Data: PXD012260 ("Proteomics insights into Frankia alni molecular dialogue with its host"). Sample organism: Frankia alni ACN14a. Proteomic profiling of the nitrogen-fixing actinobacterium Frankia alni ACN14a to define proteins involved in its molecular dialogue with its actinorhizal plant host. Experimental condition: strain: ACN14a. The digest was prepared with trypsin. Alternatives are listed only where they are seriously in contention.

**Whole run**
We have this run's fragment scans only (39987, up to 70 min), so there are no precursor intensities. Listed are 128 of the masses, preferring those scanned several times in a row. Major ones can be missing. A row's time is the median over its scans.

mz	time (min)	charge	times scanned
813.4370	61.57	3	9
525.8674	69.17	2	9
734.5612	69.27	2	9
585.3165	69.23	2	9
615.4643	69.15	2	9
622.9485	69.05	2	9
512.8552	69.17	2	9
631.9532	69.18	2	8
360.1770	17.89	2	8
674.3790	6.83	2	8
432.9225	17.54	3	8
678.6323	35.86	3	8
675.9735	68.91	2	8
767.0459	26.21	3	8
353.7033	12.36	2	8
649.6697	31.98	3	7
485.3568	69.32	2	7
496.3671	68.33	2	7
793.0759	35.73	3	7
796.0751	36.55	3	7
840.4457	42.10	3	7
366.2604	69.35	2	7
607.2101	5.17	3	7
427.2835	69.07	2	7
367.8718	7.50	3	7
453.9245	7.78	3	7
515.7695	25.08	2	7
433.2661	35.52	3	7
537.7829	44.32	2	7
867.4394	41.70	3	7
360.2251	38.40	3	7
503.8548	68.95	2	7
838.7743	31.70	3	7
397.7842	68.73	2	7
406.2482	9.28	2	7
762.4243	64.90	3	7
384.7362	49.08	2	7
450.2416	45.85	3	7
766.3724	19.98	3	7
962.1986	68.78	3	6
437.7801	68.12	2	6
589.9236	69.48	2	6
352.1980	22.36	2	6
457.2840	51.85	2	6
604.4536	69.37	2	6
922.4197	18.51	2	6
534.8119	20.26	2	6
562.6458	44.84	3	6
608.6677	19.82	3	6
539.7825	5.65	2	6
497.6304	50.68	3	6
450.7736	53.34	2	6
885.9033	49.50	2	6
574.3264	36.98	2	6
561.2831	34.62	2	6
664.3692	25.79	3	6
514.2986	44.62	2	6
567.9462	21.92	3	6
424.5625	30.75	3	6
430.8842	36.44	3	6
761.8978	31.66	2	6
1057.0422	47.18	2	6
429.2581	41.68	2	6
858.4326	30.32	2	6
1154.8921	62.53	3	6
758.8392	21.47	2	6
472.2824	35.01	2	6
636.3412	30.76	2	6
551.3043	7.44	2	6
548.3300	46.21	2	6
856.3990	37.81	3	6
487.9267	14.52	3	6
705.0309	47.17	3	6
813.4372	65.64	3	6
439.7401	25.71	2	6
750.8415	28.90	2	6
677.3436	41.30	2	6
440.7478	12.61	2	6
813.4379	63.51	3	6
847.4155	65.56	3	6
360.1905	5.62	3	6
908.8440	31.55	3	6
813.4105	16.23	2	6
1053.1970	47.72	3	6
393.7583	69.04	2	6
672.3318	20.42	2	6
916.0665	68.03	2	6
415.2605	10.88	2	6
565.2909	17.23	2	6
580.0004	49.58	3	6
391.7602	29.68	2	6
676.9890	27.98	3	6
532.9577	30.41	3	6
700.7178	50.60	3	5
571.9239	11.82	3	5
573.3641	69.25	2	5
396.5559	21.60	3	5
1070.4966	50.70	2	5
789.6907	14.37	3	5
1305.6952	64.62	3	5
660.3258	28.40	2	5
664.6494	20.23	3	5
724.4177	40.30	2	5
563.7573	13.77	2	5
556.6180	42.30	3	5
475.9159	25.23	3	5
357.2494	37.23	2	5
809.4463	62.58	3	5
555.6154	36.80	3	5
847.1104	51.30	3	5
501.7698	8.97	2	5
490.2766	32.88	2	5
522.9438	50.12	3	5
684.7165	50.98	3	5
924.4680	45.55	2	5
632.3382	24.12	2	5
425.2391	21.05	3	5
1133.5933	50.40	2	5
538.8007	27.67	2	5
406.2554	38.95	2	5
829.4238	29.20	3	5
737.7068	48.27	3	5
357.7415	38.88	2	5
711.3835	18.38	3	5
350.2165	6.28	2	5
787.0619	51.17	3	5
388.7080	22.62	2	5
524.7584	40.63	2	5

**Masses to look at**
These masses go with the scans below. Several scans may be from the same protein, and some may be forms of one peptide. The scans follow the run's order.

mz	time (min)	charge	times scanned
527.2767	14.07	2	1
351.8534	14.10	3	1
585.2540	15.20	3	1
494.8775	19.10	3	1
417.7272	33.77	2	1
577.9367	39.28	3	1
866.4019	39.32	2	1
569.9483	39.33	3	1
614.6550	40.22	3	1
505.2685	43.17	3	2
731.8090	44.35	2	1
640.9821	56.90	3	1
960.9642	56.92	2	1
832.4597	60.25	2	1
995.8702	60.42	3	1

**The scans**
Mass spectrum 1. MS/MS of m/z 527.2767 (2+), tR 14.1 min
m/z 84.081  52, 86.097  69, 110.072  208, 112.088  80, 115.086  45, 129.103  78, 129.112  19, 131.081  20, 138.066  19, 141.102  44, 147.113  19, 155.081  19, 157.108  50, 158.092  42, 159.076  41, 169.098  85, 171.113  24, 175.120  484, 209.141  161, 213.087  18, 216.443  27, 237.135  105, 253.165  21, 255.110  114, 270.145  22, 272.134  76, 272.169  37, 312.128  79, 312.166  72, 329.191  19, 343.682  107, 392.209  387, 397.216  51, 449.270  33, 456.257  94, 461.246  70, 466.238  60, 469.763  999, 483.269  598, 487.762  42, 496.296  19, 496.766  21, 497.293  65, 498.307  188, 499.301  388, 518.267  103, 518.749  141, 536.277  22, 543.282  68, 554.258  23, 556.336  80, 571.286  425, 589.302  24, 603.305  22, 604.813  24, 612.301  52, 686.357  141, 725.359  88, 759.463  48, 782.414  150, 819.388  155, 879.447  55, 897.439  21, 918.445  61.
Matched peaks: 86.10 = immonium L/I, 112.09 = immonium R-NH3, 155.08 = internal PG, 157.11 = y1-H2O, 158.09 = y1-NH3, 171.11 = internal GL, 175.12 = y1, 255.11 = b2-NH3, 272.13 = b2, 312.13 = b3-NH3, 312.17 = y3-NH3, 329.19 = y3, 456.26 = internal RGLE, 461.25 = y9-NH3^2+, 466.24 = y5-NH3, 469.76 = y9^2+, 483.27 = y5, 518.27 = p-H2O^2+, 554.26 = b5-NH3, 571.29 = b5, 612.30 = y6, 725.36 = b7, 782.41 = y8, 879.45 = b9
Peptide candidates: {"DRGLEPGPGR": "99%"}
Source protein: Glutamate--tRNA ligase (gltX, Q0RF57)

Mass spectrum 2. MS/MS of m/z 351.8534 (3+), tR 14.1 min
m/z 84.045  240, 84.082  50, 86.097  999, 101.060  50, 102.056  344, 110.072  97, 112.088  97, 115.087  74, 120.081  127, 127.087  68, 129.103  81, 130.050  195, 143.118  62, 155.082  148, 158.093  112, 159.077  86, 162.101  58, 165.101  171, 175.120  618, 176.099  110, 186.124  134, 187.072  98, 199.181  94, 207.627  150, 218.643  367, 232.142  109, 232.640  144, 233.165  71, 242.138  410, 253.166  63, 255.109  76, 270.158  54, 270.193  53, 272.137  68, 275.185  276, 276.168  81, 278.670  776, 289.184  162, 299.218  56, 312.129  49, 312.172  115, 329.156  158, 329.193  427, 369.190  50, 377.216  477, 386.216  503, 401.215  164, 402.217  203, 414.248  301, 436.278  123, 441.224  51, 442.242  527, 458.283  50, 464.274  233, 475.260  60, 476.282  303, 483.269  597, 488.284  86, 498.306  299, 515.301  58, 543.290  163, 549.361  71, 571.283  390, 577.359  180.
The same neutral mass as scan 1, in a different charge state and at about the same time. The peaks in common include that scan's b2, b5, y1, y3 and y5.
Matched peaks: 84.05 = immonium E-H2O, 86.10 = immonium L/I, 102.06 = immonium E, 112.09 = immonium R-NH3, 127.09 = internal PG-CO, 155.08 = internal PG, 158.09 = y1-NH3, 165.10 = y3^2+, 175.12 = y1, 232.14 = y2, 242.14 = y5^2+, 255.11 = b2-NH3, 272.14 = b2, 312.13 = b3-NH3, 329.16 = b3, 329.19 = y3, 369.19 = y4-NH3, 386.22 = y4, 414.25 = a4, 442.24 = b4, 483.27 = y5, 543.29 = a5, 571.28 = b5
Peptide candidates: {"DRGLEPGPGR": "99%"}
Source protein: Glutamate--tRNA ligase (gltX, Q0RF57)
Likely co-fragmented peptide: HRGILVTTR [z=3] - 276.17 = y2, 377.22 = y3, 464.27 = b4, 476.28 = y4, 577.36 = b5

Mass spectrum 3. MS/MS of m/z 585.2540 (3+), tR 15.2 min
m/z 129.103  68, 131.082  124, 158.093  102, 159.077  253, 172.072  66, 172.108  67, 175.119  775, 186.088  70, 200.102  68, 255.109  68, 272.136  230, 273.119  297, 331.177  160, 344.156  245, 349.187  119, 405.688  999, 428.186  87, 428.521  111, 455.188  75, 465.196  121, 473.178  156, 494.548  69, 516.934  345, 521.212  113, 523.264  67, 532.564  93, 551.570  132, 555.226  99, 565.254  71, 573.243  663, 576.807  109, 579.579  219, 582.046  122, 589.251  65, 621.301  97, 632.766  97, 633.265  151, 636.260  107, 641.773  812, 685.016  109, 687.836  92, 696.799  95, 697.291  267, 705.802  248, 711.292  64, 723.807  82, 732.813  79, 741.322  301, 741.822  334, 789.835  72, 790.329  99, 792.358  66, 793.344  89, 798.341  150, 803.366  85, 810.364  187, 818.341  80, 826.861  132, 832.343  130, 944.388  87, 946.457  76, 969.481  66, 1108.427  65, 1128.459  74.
Matched peaks: 131.08 = a2, 158.09 = y1-NH3, 159.08 = b2, 172.07 = internal GN, 172.11 = internal AQ-CO, 175.12 = y1, 186.09 = internal NA, 200.10 = internal AQ, 255.11 = b3-H2O, 272.14 = y2-H2O, 273.12 = b3, 344.16 = b4, 405.69 = y6^2+, 455.19 = b5-NH3, 473.18 = internal HGYD, 494.55 = y12^3+, 532.56 = y13^3+, 551.57 = y14^3+, 573.24 = y9^2+, 579.58 = p-NH3^3+, 589.25 = y4-NH3, 632.77 = y10-H2O^2+, 633.27 = y10-NH3^2+, 641.77 = y10^2+, 696.80 = y11-H2O^2+, 697.29 = y11-NH3^2+, 705.80 = y11^2+, 723.81 = b13-H2O^2+, 732.81 = b13^2+, 741.32 = y12^2+, 741.82 = y12^2+ isotope, 789.84 = y13-NH3^2+, 790.33 = b14^2+, 792.36 = y6-H2O, 793.34 = y6-NH3, 798.34 = y13^2+, 810.36 = y6, 818.34 = y14-NH3^2+, 826.86 = y14^2+, 944.39 = b9, 1128.46 = y9-NH3
Peptide candidates: {"TGNAQHGYDGFC(cam)RDR": "99%"}
Source protein: Glutamate--tRNA ligase (gltX, Q0RF57)

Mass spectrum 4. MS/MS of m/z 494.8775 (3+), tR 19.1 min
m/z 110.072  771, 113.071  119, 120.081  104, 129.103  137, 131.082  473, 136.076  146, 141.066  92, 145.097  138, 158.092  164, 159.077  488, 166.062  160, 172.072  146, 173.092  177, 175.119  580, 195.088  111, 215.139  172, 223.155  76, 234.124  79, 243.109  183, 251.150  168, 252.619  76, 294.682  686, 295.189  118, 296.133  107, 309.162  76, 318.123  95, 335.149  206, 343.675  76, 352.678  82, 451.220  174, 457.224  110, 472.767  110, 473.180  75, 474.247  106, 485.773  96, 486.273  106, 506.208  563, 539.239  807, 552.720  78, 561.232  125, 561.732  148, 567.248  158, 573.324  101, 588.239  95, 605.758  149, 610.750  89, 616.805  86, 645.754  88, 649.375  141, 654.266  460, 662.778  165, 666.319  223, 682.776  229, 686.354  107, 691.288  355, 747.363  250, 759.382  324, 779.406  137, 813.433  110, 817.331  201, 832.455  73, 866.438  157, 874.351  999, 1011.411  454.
Compared with scan 3, the neutral mass is about 271.13 Da lighter. Shared peaks include that scan's b2 and y1. Moved by the same mass, divided by the ion's charge: scan 3's y6 to 539.24 (y4 here), y10^2+ to 506.21 (y8^2+ here), y12^2+ to 605.76 (y10^2+ here), y13^2+ to 662.78 (y11^2+ here), y14^2+ to 691.29 (y12^2+ here).
Matched peaks: 110.07 = immonium H, 120.08 = immonium F, 131.08 = a2, 136.08 = immonium Y, 141.07 = b2-H2O, 158.09 = y1-NH3, 159.08 = b2, 172.07 = internal GN, 175.12 = y1, 195.09 = internal HG, 243.11 = internal GNA, 296.13 = b6-H2O^2+, 318.12 = y2-NH3, 335.15 = y2, 473.18 = internal HGYD, 506.21 = y8^2+, 539.24 = y4, 561.23 = y9-H2O^2+, 561.73 = y9-H2O^2+ isotope, 605.76 = y10^2+, 645.75 = b12-H2O^2+, 654.27 = y5, 662.78 = y11^2+, 682.78 = y12-NH3^2+, 691.29 = y12^2+, 817.33 = y6, 874.35 = y7, 1011.41 = y8
Peptide candidates: {"TGNAQHGYDGFC(cam)R": "99%"}
Source protein: Glutamate--tRNA ligase (gltX, Q0RF57)
Likely co-fragmented peptide: IHGATHSLVDYNR [z=3] - 251.15 = b2, 567.25 = y4, 666.32 = y5, 779.41 = y6, 866.44 = y7

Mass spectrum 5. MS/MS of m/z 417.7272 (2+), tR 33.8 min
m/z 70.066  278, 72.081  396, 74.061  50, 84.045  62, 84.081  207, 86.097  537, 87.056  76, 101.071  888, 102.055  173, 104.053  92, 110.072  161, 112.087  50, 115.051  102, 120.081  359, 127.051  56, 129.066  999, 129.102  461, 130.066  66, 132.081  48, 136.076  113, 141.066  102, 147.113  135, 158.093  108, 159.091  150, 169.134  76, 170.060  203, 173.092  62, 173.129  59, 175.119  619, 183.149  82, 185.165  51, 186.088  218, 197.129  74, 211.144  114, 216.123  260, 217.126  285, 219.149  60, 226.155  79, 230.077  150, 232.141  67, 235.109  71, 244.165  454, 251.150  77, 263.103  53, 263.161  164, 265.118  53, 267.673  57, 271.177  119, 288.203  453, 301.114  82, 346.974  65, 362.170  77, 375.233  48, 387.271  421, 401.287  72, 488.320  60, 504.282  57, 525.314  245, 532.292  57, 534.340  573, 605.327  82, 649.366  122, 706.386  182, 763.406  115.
Matched peaks: 72.08 = immonium V, 86.10 = immonium L/I, 87.06 = internal GG-CO, 101.07 = a2, 112.09 = immonium R-NH3, 115.05 = internal GG, 120.08 = immonium F, 129.07 = b2, 158.09 = a3, 175.12 = y1, 186.09 = b3, 230.08 = internal GGD, 235.11 = internal DF-CO, 263.10 = internal DF, 267.67 = y4^2+, 271.18 = y2-NH3, 288.20 = y2, 301.11 = b4, 362.17 = internal DFV, 387.27 = y3, 534.34 = y4, 649.37 = y5, 706.39 = y6, 763.41 = y7
Peptide candidates: {"AGGDFVLR": "99%"}
Source protein: Glutamate--tRNA ligase (gltX, Q0RF57)

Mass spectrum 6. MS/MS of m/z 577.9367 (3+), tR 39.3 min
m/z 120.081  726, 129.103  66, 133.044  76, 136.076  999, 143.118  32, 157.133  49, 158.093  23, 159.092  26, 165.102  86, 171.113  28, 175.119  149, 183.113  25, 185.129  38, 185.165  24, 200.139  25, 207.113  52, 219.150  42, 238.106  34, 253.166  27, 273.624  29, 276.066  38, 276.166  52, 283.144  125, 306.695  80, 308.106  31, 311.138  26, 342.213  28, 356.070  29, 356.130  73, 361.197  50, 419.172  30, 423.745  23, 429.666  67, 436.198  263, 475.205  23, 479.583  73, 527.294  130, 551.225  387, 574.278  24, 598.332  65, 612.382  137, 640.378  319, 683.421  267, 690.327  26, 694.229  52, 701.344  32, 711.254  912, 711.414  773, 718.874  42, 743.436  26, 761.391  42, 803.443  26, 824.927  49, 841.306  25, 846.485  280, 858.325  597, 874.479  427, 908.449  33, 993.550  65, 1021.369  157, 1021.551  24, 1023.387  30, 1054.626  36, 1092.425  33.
Matched peaks: 120.08 = immonium F, 133.04 = immonium C(cam), 136.08 = immonium Y, 143.12 = internal GL-CO, 157.13 = internal LA-CO, 158.09 = y1-NH3, 171.11 = internal GL, 175.12 = y1, 185.13 = internal LA, 253.17 = b2-NH3, 276.07 = internal C(cam)D, 276.17 = y2, 283.14 = internal YF-CO, 308.11 = internal FC(cam), 311.14 = internal YF, 356.13 = y5^2+, 419.17 = y3-NH3, 429.67 = y6^2+, 436.20 = y3, 527.29 = b5, 551.23 = y4, 612.38 = a6, 640.38 = b6, 683.42 = a7, 694.23 = y5-NH3, 711.25 = y5, 711.41 = b7, 846.49 = a8, 858.33 = y6, 874.48 = b8, 993.55 = a9, 1021.55 = b9, 1092.43 = y8
Peptide candidates: {"LREAGLAYFC(cam)DC(cam)TR": "99%"}
Source protein: Glutamate--tRNA ligase (gltX, Q0RF57)

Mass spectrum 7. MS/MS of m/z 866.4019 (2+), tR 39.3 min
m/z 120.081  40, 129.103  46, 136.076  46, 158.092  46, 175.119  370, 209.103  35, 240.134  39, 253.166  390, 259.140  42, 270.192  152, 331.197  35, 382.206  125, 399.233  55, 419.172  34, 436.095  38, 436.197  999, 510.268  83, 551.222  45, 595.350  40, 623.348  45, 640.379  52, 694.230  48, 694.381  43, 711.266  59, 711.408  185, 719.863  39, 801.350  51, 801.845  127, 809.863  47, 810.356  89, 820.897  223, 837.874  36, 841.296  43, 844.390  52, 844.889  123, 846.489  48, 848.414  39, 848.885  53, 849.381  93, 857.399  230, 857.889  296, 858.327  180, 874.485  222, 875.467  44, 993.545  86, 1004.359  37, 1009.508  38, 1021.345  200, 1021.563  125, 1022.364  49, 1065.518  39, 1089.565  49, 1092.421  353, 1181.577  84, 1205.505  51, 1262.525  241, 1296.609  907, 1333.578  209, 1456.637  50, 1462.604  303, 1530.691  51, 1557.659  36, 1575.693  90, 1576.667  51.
The same neutral mass as scan 6, in a different charge state and at about the same time. Recurring here: scan 6's b8, b9, y1, y3, y4, y5, y6 and y8.
Matched peaks: 120.08 = immonium F, 136.08 = immonium Y, 158.09 = y1-NH3, 175.12 = y1, 253.17 = b2-NH3, 259.14 = y2-NH3, 270.19 = b2, 382.21 = b3-NH3, 399.23 = b3, 419.17 = y3-NH3, 436.10 = internal C(cam)DC(cam), 436.20 = y3, 510.27 = b5-NH3, 551.22 = y4, 623.35 = b6-NH3, 640.38 = b6, 694.23 = y5-NH3, 694.38 = b7-NH3, 711.27 = y5, 711.41 = b7, 801.35 = y13-NH3^2+, 809.86 = y13^2+, 841.30 = y6-NH3, 846.49 = a8, 857.40 = p-H2O^2+, 857.89 = p-NH3^2+, 858.33 = y6, 874.49 = b8, 1004.36 = y7-NH3, 1021.56 = b9, 1092.42 = y8, 1181.58 = b10, 1205.51 = y9, 1262.53 = y10, 1296.61 = b11, 1333.58 = y11, 1456.64 = b12, 1462.60 = y12, 1557.66 = b13
Peptide candidates: {"LREAGLAYFC(cam)DC(cam)TR": "99%"}
Source protein: Glutamate--tRNA ligase (gltX, Q0RF57)

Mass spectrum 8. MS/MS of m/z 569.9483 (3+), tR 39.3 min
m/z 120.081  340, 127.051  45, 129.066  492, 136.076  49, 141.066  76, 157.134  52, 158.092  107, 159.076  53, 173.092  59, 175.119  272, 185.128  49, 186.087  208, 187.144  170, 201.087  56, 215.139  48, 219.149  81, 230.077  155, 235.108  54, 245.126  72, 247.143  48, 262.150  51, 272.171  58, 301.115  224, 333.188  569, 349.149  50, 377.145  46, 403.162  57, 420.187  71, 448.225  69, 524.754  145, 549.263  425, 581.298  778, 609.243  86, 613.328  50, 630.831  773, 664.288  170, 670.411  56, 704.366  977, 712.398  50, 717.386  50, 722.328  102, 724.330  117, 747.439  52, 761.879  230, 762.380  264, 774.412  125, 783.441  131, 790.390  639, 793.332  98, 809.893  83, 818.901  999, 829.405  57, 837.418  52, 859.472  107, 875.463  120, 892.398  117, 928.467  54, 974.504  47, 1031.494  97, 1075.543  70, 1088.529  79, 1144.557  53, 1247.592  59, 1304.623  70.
Compared with scan 5, the neutral mass is about 873.38 Da heavier. The peaks in common include that scan's b2, b3, b4 and y1. Shifted by that mass, divided by the ion's charge: that scan's y4^2+ to 704.37 (y12^2+ here).
Matched peaks: 120.08 = immonium F, 129.07 = b2, 141.07 = internal AS-H2O, 158.09 = a3, 159.08 = internal AS, 175.12 = y1, 186.09 = b3, 219.15 = internal FV-CO, 230.08 = internal GGD, 245.13 = y2-NH3, 247.14 = internal FV, 262.15 = y2, 301.12 = b4, 333.19 = y3, 377.15 = internal GGDF, 524.75 = y9^2+, 549.26 = y5, 581.30 = y10^2+, 630.83 = y11^2+, 664.29 = y6, 704.37 = y12^2+, 761.88 = y13^2+, 762.38 = y13^2+ isotope, 790.39 = y14^2+, 793.33 = y7, 809.89 = y15-H2O^2+, 818.90 = y15^2+, 892.40 = y8, 1144.56 = y10-NH3
Peptide candidates: {"AGGDFVLRVEDTDASR": "99%"}
Source protein: Glutamate--tRNA ligase (gltX, Q0RF57)

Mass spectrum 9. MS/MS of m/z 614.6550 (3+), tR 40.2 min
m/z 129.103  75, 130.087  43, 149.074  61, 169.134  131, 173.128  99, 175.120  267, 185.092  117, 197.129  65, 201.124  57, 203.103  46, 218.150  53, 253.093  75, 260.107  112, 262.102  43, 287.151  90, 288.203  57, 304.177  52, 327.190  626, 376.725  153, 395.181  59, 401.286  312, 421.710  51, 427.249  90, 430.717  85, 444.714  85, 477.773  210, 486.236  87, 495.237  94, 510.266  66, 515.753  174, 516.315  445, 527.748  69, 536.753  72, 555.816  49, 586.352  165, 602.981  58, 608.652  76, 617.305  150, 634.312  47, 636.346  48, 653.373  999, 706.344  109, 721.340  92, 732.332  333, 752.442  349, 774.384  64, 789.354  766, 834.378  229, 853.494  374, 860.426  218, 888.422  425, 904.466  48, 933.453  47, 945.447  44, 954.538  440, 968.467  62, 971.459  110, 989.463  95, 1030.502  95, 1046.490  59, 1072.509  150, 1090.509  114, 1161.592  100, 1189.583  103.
Matched peaks: 173.13 = internal VT-CO, 175.12 = y1, 185.09 = internal TT-H2O, 201.12 = internal VT, 203.10 = internal TT, 253.09 = internal HD, 287.15 = b2-NH3, 288.20 = y2, 304.18 = b2, 327.19 = y5^2+, 376.73 = y6^2+, 395.18 = b7^2+, 401.29 = y3, 427.25 = y7^2+, 444.71 = b8^2+, 477.77 = y8^2+, 486.24 = b9-H2O^2+, 495.24 = b9^2+, 516.32 = y4, 536.75 = b10-H2O^2+, 555.82 = y10^2+, 608.65 = p-H2O^3+, 617.31 = b5, 636.35 = y5-NH3, 653.37 = y5, 721.34 = b13^2+, 732.33 = b6, 752.44 = y6, 789.35 = b7, 853.49 = y7, 860.43 = a8, 888.42 = b8, 954.54 = y8, 971.46 = b9-H2O, 989.46 = b9, 1072.51 = b10-H2O, 1090.51 = b10, 1161.59 = a11, 1189.58 = b11
Peptide candidates: {"FRTPDDGVTTVHDLIR": "99%"}
Source protein: Glutamate--tRNA ligase (gltX, Q0RF57)

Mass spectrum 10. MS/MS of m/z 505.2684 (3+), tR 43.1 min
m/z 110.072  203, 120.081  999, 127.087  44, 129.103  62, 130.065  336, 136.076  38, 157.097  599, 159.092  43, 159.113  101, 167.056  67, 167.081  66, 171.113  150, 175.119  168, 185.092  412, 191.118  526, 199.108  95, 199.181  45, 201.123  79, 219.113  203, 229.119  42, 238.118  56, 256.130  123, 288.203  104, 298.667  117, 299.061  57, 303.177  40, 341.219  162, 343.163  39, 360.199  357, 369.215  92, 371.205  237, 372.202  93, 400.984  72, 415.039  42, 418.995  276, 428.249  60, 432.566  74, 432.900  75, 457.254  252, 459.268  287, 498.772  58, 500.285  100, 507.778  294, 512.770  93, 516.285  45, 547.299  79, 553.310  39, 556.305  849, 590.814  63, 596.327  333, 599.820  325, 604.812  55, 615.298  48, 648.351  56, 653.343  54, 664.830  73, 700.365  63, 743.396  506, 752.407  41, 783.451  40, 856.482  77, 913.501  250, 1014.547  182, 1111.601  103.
Matched peaks: 110.07 = immonium H, 120.08 = immonium F, 129.10 = internal VG-CO, 157.10 = internal VG, 167.08 = internal PS-H2O, 171.11 = internal GI, 175.12 = y1, 185.09 = internal PS, 191.12 = a2, 199.11 = internal PT, 219.11 = b2, 238.12 = internal APS-H2O, 256.13 = internal APS, 298.67 = y6^2+, 303.18 = y3, 343.16 = internal SPTG, 360.20 = y4, 369.22 = internal PTGI, 372.20 = y7^2+, 432.57 = y13^3+, 432.90 = y13^3+ isotope, 457.25 = y9^2+, 459.27 = y5, 498.77 = y10-H2O^2+, 507.78 = y10^2+, 516.29 = internal PTGIF, 547.30 = y11-H2O^2+, 556.31 = y11^2+, 590.81 = y12-H2O^2+, 596.33 = y6, 599.82 = y12^2+, 648.35 = y13^2+, 653.34 = internal PTGIFH, 743.40 = y7, 856.48 = y8, 913.50 = y9, 1014.55 = y10, 1111.60 = y11
Peptide candidates: {"FAPSPTGIFHVGGAR": "99%"}
Source protein: Glutamate--tRNA ligase (gltX, Q0RF57)

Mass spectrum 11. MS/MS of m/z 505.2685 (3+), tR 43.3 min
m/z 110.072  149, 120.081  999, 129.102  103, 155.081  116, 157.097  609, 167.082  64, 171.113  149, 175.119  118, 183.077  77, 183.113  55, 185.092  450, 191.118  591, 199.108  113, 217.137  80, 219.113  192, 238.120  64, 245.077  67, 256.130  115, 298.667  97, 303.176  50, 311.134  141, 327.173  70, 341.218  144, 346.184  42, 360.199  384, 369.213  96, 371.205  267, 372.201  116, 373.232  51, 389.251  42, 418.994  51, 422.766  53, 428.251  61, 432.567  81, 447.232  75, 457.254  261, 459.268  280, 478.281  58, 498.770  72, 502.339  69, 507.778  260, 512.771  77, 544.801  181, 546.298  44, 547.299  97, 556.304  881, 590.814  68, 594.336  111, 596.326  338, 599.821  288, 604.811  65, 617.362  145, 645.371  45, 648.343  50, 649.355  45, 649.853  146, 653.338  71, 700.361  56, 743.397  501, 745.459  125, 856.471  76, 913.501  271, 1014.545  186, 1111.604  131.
Same precursor as scan 10 and at about the same time. Shared peaks include that scan's y9^2+, y10, y10^2+, y11, y11^2+, y12^2+, y13^2+ and y13^3+.
Matched peaks: 110.07 = immonium H, 120.08 = immonium F, 129.10 = internal VG-CO, 157.10 = internal VG, 167.08 = internal PS-H2O, 171.11 = internal GI, 175.12 = y1, 185.09 = internal PS, 191.12 = a2, 199.11 = internal PT, 219.11 = b2, 238.12 = internal APS-H2O, 256.13 = internal APS, 298.67 = y6^2+, 303.18 = y3, 360.20 = y4, 369.21 = internal PTGI, 372.20 = y7^2+, 432.57 = y13^3+, 457.25 = y9^2+, 459.27 = y5, 498.77 = y10-H2O^2+, 507.78 = y10^2+, 547.30 = y11-H2O^2+, 556.30 = y11^2+, 590.81 = y12-H2O^2+, 596.33 = y6, 599.82 = y12^2+, 648.34 = y13^2+, 653.34 = internal PTGIFH, 743.40 = y7, 856.47 = y8, 913.50 = y9, 1014.55 = y10, 1111.60 = y11
Peptide candidates: {"FAPSPTGIFHVGGAR": "99%"}
Source protein: Glutamate--tRNA ligase (gltX, Q0RF57)
Likely co-fragmented peptide: EAQVDEVKDLITR [z=3] - 389.25 = y3, 502.34 = y4, 617.36 = y5, 745.46 = y6

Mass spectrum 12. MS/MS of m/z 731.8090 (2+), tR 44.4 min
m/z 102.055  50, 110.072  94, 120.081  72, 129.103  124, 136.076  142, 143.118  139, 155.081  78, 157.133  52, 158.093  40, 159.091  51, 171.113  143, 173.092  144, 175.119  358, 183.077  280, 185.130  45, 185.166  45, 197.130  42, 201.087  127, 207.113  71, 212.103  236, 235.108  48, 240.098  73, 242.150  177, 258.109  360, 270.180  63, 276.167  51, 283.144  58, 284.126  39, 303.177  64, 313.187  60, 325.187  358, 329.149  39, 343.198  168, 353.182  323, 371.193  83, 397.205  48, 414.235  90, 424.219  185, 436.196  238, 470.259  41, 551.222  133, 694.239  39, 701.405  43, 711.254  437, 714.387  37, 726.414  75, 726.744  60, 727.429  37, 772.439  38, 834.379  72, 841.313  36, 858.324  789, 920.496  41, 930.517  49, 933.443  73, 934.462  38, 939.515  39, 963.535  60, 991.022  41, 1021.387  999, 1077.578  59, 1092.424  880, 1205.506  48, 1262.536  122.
Relative to scan 6, this peptide measures about 269.18 Da lighter. Shared peaks include scan 6's y1, y2, y3, y4, y5, y6 and y8. Moved by the same mass: scan 6's b5 to 258.11 (b3 here), b6 to 371.19 (b4 here).
Matched peaks: 102.06 = a1, 120.08 = immonium F, 136.08 = immonium Y, 143.12 = internal GL-CO, 157.13 = internal LA-CO, 158.09 = y1-NH3, 171.11 = internal GL, 173.09 = a2, 175.12 = y1, 183.08 = b2-H2O, 185.13 = internal LA, 201.09 = b2, 207.11 = internal AY-CO, 235.11 = internal AY, 240.10 = b3-H2O, 242.15 = internal AGL, 258.11 = b3, 276.17 = y2, 313.19 = internal AGLA, 343.20 = a4, 353.18 = b4-H2O, 371.19 = b4, 424.22 = b5-H2O, 436.20 = y3, 551.22 = y4, 711.25 = y5, 858.32 = y6, 1021.39 = y7, 1092.42 = y8, 1205.51 = y9, 1262.54 = y10
Peptide candidates: {"EAGLAYFC(cam)DC(cam)TR": "99%"}
Source protein: Glutamate--tRNA ligase (gltX, Q0RF57)

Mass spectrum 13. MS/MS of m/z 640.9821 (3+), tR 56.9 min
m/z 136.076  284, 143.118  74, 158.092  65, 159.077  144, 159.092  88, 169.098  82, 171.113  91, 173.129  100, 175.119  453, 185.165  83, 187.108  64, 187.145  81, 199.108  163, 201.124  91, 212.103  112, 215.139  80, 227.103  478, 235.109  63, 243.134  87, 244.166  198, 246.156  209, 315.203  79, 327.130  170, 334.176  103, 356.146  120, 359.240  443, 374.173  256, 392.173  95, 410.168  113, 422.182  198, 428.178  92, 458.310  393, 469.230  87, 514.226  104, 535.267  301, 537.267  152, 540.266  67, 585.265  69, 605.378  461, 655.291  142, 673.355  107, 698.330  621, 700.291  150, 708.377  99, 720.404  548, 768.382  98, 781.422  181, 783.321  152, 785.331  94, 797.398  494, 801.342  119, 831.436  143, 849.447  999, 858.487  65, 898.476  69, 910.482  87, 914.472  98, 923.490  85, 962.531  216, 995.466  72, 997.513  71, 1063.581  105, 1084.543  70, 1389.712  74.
Matched peaks: 158.09 = y1-NH3, 159.08 = b2, 175.12 = y1, 246.16 = y2, 327.13 = internal PND, 359.24 = y3, 374.17 = internal PEF, 428.18 = internal PNDT, 458.31 = y4, 514.23 = b5-H2O, 585.27 = internal PEFPN, 605.38 = y5, 700.29 = internal PEFPND, 720.40 = y6, 831.44 = y7-H2O, 849.45 = y7, 962.53 = y8, 1063.58 = y9, 1389.71 = y12
Peptide candidates: {"GTPEFPNDTIEDFVIAR": "99%"}
Source protein: Glutamate--tRNA ligase (gltX, Q0RF57)
Likely co-fragmented peptide: YGLIEPPAGVDVFM(ox)VAPK [z=3] - 244.17 = y2, 315.20 = y3, 334.18 = b3, 673.36 = b6, 708.38 = y6

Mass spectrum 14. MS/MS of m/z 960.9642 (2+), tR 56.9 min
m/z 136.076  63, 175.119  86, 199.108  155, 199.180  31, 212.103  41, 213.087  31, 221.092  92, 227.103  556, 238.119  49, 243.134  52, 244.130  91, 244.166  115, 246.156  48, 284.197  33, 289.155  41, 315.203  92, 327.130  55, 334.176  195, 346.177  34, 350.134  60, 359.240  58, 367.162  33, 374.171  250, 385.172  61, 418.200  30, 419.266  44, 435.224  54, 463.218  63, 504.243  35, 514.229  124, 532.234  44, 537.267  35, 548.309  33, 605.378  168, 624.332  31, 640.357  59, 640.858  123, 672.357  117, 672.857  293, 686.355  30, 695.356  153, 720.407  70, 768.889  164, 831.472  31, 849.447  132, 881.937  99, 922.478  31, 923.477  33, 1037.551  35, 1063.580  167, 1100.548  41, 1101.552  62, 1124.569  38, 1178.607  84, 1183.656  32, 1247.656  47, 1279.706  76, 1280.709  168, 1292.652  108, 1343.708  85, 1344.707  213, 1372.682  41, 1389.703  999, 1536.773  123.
Same neutral mass as scan 13, at another charge and at about the same time. Recurring here: that scan's y1, y2, y3, y5, y6, y7, y9 and y12.
Matched peaks: 175.12 = y1, 199.11 = internal TP, 212.10 = internal PN, 227.10 = internal PE, 238.12 = b3-H2O, 243.13 = internal IE, 246.16 = y2, 284.20 = internal VIA, 327.13 = internal PND, 359.24 = y3, 367.16 = b4-H2O, 374.17 = internal PEF, 385.17 = b4, 514.23 = b5-H2O, 605.38 = y5, 686.36 = y12-H2O^2+, 695.36 = y12^2+, 720.41 = y6, 768.89 = y13^2+, 849.45 = y7, 881.94 = y15^2+, 1063.58 = y9, 1178.61 = y10, 1292.65 = y11, 1372.68 = y12-NH3, 1389.70 = y12, 1536.77 = y13
Peptide candidates: {"GTPEFPNDTIEDFVIAR": "90%"}
Source protein: Glutamate--tRNA ligase (gltX, Q0RF57)
Likely co-fragmented peptide: YGLIEPPAGVDVFM(ox)VAPK [z=2] - 221.09 = b2, 244.17 = y2, 315.20 = y3, 334.18 = b3, 922.48 = y8, 1343.71 = y13

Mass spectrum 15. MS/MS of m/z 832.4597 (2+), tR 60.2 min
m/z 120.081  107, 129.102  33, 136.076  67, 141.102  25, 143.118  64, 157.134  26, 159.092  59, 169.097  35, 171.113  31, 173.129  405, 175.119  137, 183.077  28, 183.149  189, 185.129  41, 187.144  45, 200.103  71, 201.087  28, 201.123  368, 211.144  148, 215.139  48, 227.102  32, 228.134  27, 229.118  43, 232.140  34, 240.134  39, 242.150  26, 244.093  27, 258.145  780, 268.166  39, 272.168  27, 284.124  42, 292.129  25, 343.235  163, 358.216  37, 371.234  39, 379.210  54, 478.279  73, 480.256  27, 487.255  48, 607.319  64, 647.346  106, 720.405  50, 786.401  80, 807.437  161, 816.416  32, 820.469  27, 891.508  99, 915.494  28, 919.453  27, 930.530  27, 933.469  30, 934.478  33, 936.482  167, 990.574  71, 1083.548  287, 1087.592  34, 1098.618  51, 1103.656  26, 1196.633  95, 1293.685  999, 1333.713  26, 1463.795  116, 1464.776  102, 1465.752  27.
Matched peaks: 120.08 = immonium F, 143.12 = internal GL-CO, 171.11 = internal GL, 173.13 = a2, 175.12 = y1, 183.15 = internal LP-CO, 201.12 = b2, 211.14 = internal LP, 229.12 = internal EV, 232.14 = y2, 240.13 = b3-H2O, 258.15 = b3, 268.17 = internal GLP, 343.24 = a4, 358.22 = internal PLF, 371.23 = b4, 379.21 = y3, 478.28 = y4, 487.26 = internal PLFE, 607.32 = y5, 647.35 = y11^2+, 720.41 = y6, 807.44 = y7, 919.45 = y8-NH3, 936.48 = y8, 1083.55 = y9, 1196.63 = y10, 1293.69 = y11, 1463.80 = y13
Peptide candidates: {"TVGLPLFESLEVFGR": "99%"}
Source protein: Glutamate--tRNA ligase (gltX, Q0RF57)

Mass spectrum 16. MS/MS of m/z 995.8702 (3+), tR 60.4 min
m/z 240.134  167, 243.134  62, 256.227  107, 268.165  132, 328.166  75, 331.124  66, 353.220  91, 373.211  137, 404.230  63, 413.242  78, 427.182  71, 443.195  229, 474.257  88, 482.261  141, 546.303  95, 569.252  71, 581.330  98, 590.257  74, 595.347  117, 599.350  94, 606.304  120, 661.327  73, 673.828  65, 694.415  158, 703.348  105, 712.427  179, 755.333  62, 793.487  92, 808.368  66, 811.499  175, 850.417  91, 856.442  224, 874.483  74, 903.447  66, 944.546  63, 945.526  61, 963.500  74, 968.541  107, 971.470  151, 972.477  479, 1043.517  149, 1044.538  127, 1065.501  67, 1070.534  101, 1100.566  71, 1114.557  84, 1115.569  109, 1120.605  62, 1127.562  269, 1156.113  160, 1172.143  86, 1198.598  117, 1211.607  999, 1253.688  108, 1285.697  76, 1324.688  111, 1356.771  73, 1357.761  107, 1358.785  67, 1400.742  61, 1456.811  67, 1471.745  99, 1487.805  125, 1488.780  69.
Matched peaks: 240.13 = internal PAA, 243.13 = internal EI, 268.17 = b3-H2O, 353.22 = internal LPAA, 404.23 = y3, 413.24 = internal VLAE, 427.18 = internal PVDD, 443.20 = internal PMVD, 546.30 = y5, 581.33 = b6-H2O, 599.35 = b6, 606.30 = y12^2+, 661.33 = y6, 694.42 = b7-H2O, 703.35 = internal PMVDFL, 712.43 = b7, 793.49 = b8-H2O, 811.50 = b8, 972.48 = y9, 1043.52 = y10, 1114.56 = y11, 1115.57 = y11 isotope, 1211.61 = y12, 1253.69 = b12, 1324.69 = y13, 1400.74 = b13, 1471.75 = y14
Peptide candidates: {"VSVLAEIVPMVDFLFLPAAPVDDAAWAK picked at isotope +1": "99%"}
Source protein: Glutamate--tRNA ligase (gltX, Q0RF57)

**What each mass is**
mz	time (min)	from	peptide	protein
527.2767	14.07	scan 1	DRGLEPGPGR	gltX
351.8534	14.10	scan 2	DRGLEPGPGR	gltX
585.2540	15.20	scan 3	TGNAQHGYDGFC(cam)RDR	gltX
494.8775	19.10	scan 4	TGNAQHGYDGFC(cam)R	gltX
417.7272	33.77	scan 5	AGGDFVLR	gltX
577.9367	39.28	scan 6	LREAGLAYFC(cam)DC(cam)TR	gltX
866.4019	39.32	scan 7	LREAGLAYFC(cam)DC(cam)TR	gltX
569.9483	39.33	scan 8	AGGDFVLRVEDTDASR	gltX
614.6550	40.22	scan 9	FRTPDDGVTTVHDLIR	gltX
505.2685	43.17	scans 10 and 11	FAPSPTGIFHVGGAR	gltX
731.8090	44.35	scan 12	EAGLAYFC(cam)DC(cam)TR	gltX
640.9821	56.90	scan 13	GTPEFPNDTIEDFVIAR	gltX
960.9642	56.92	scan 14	GTPEFPNDTIEDFVIAR	gltX
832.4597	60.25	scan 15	TVGLPLFESLEVFGR	gltX
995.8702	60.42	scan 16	VSVLAEIVPMVDFLFLPAAPVDDAAWAK picked at isotope +1	gltX

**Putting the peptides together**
- Scans 1, 2, 3, 4, 5, 6, 7, 8, 9, 10, 11, 12, 13, 14, 15 and 16: 12 peptides of Glutamate--tRNA ligase (gltX, Q0RF57). These scans cover residues 10-24, 36-51, 94-107, 114-136, 140-172, 355-382 and 439-453 of its 470 residues.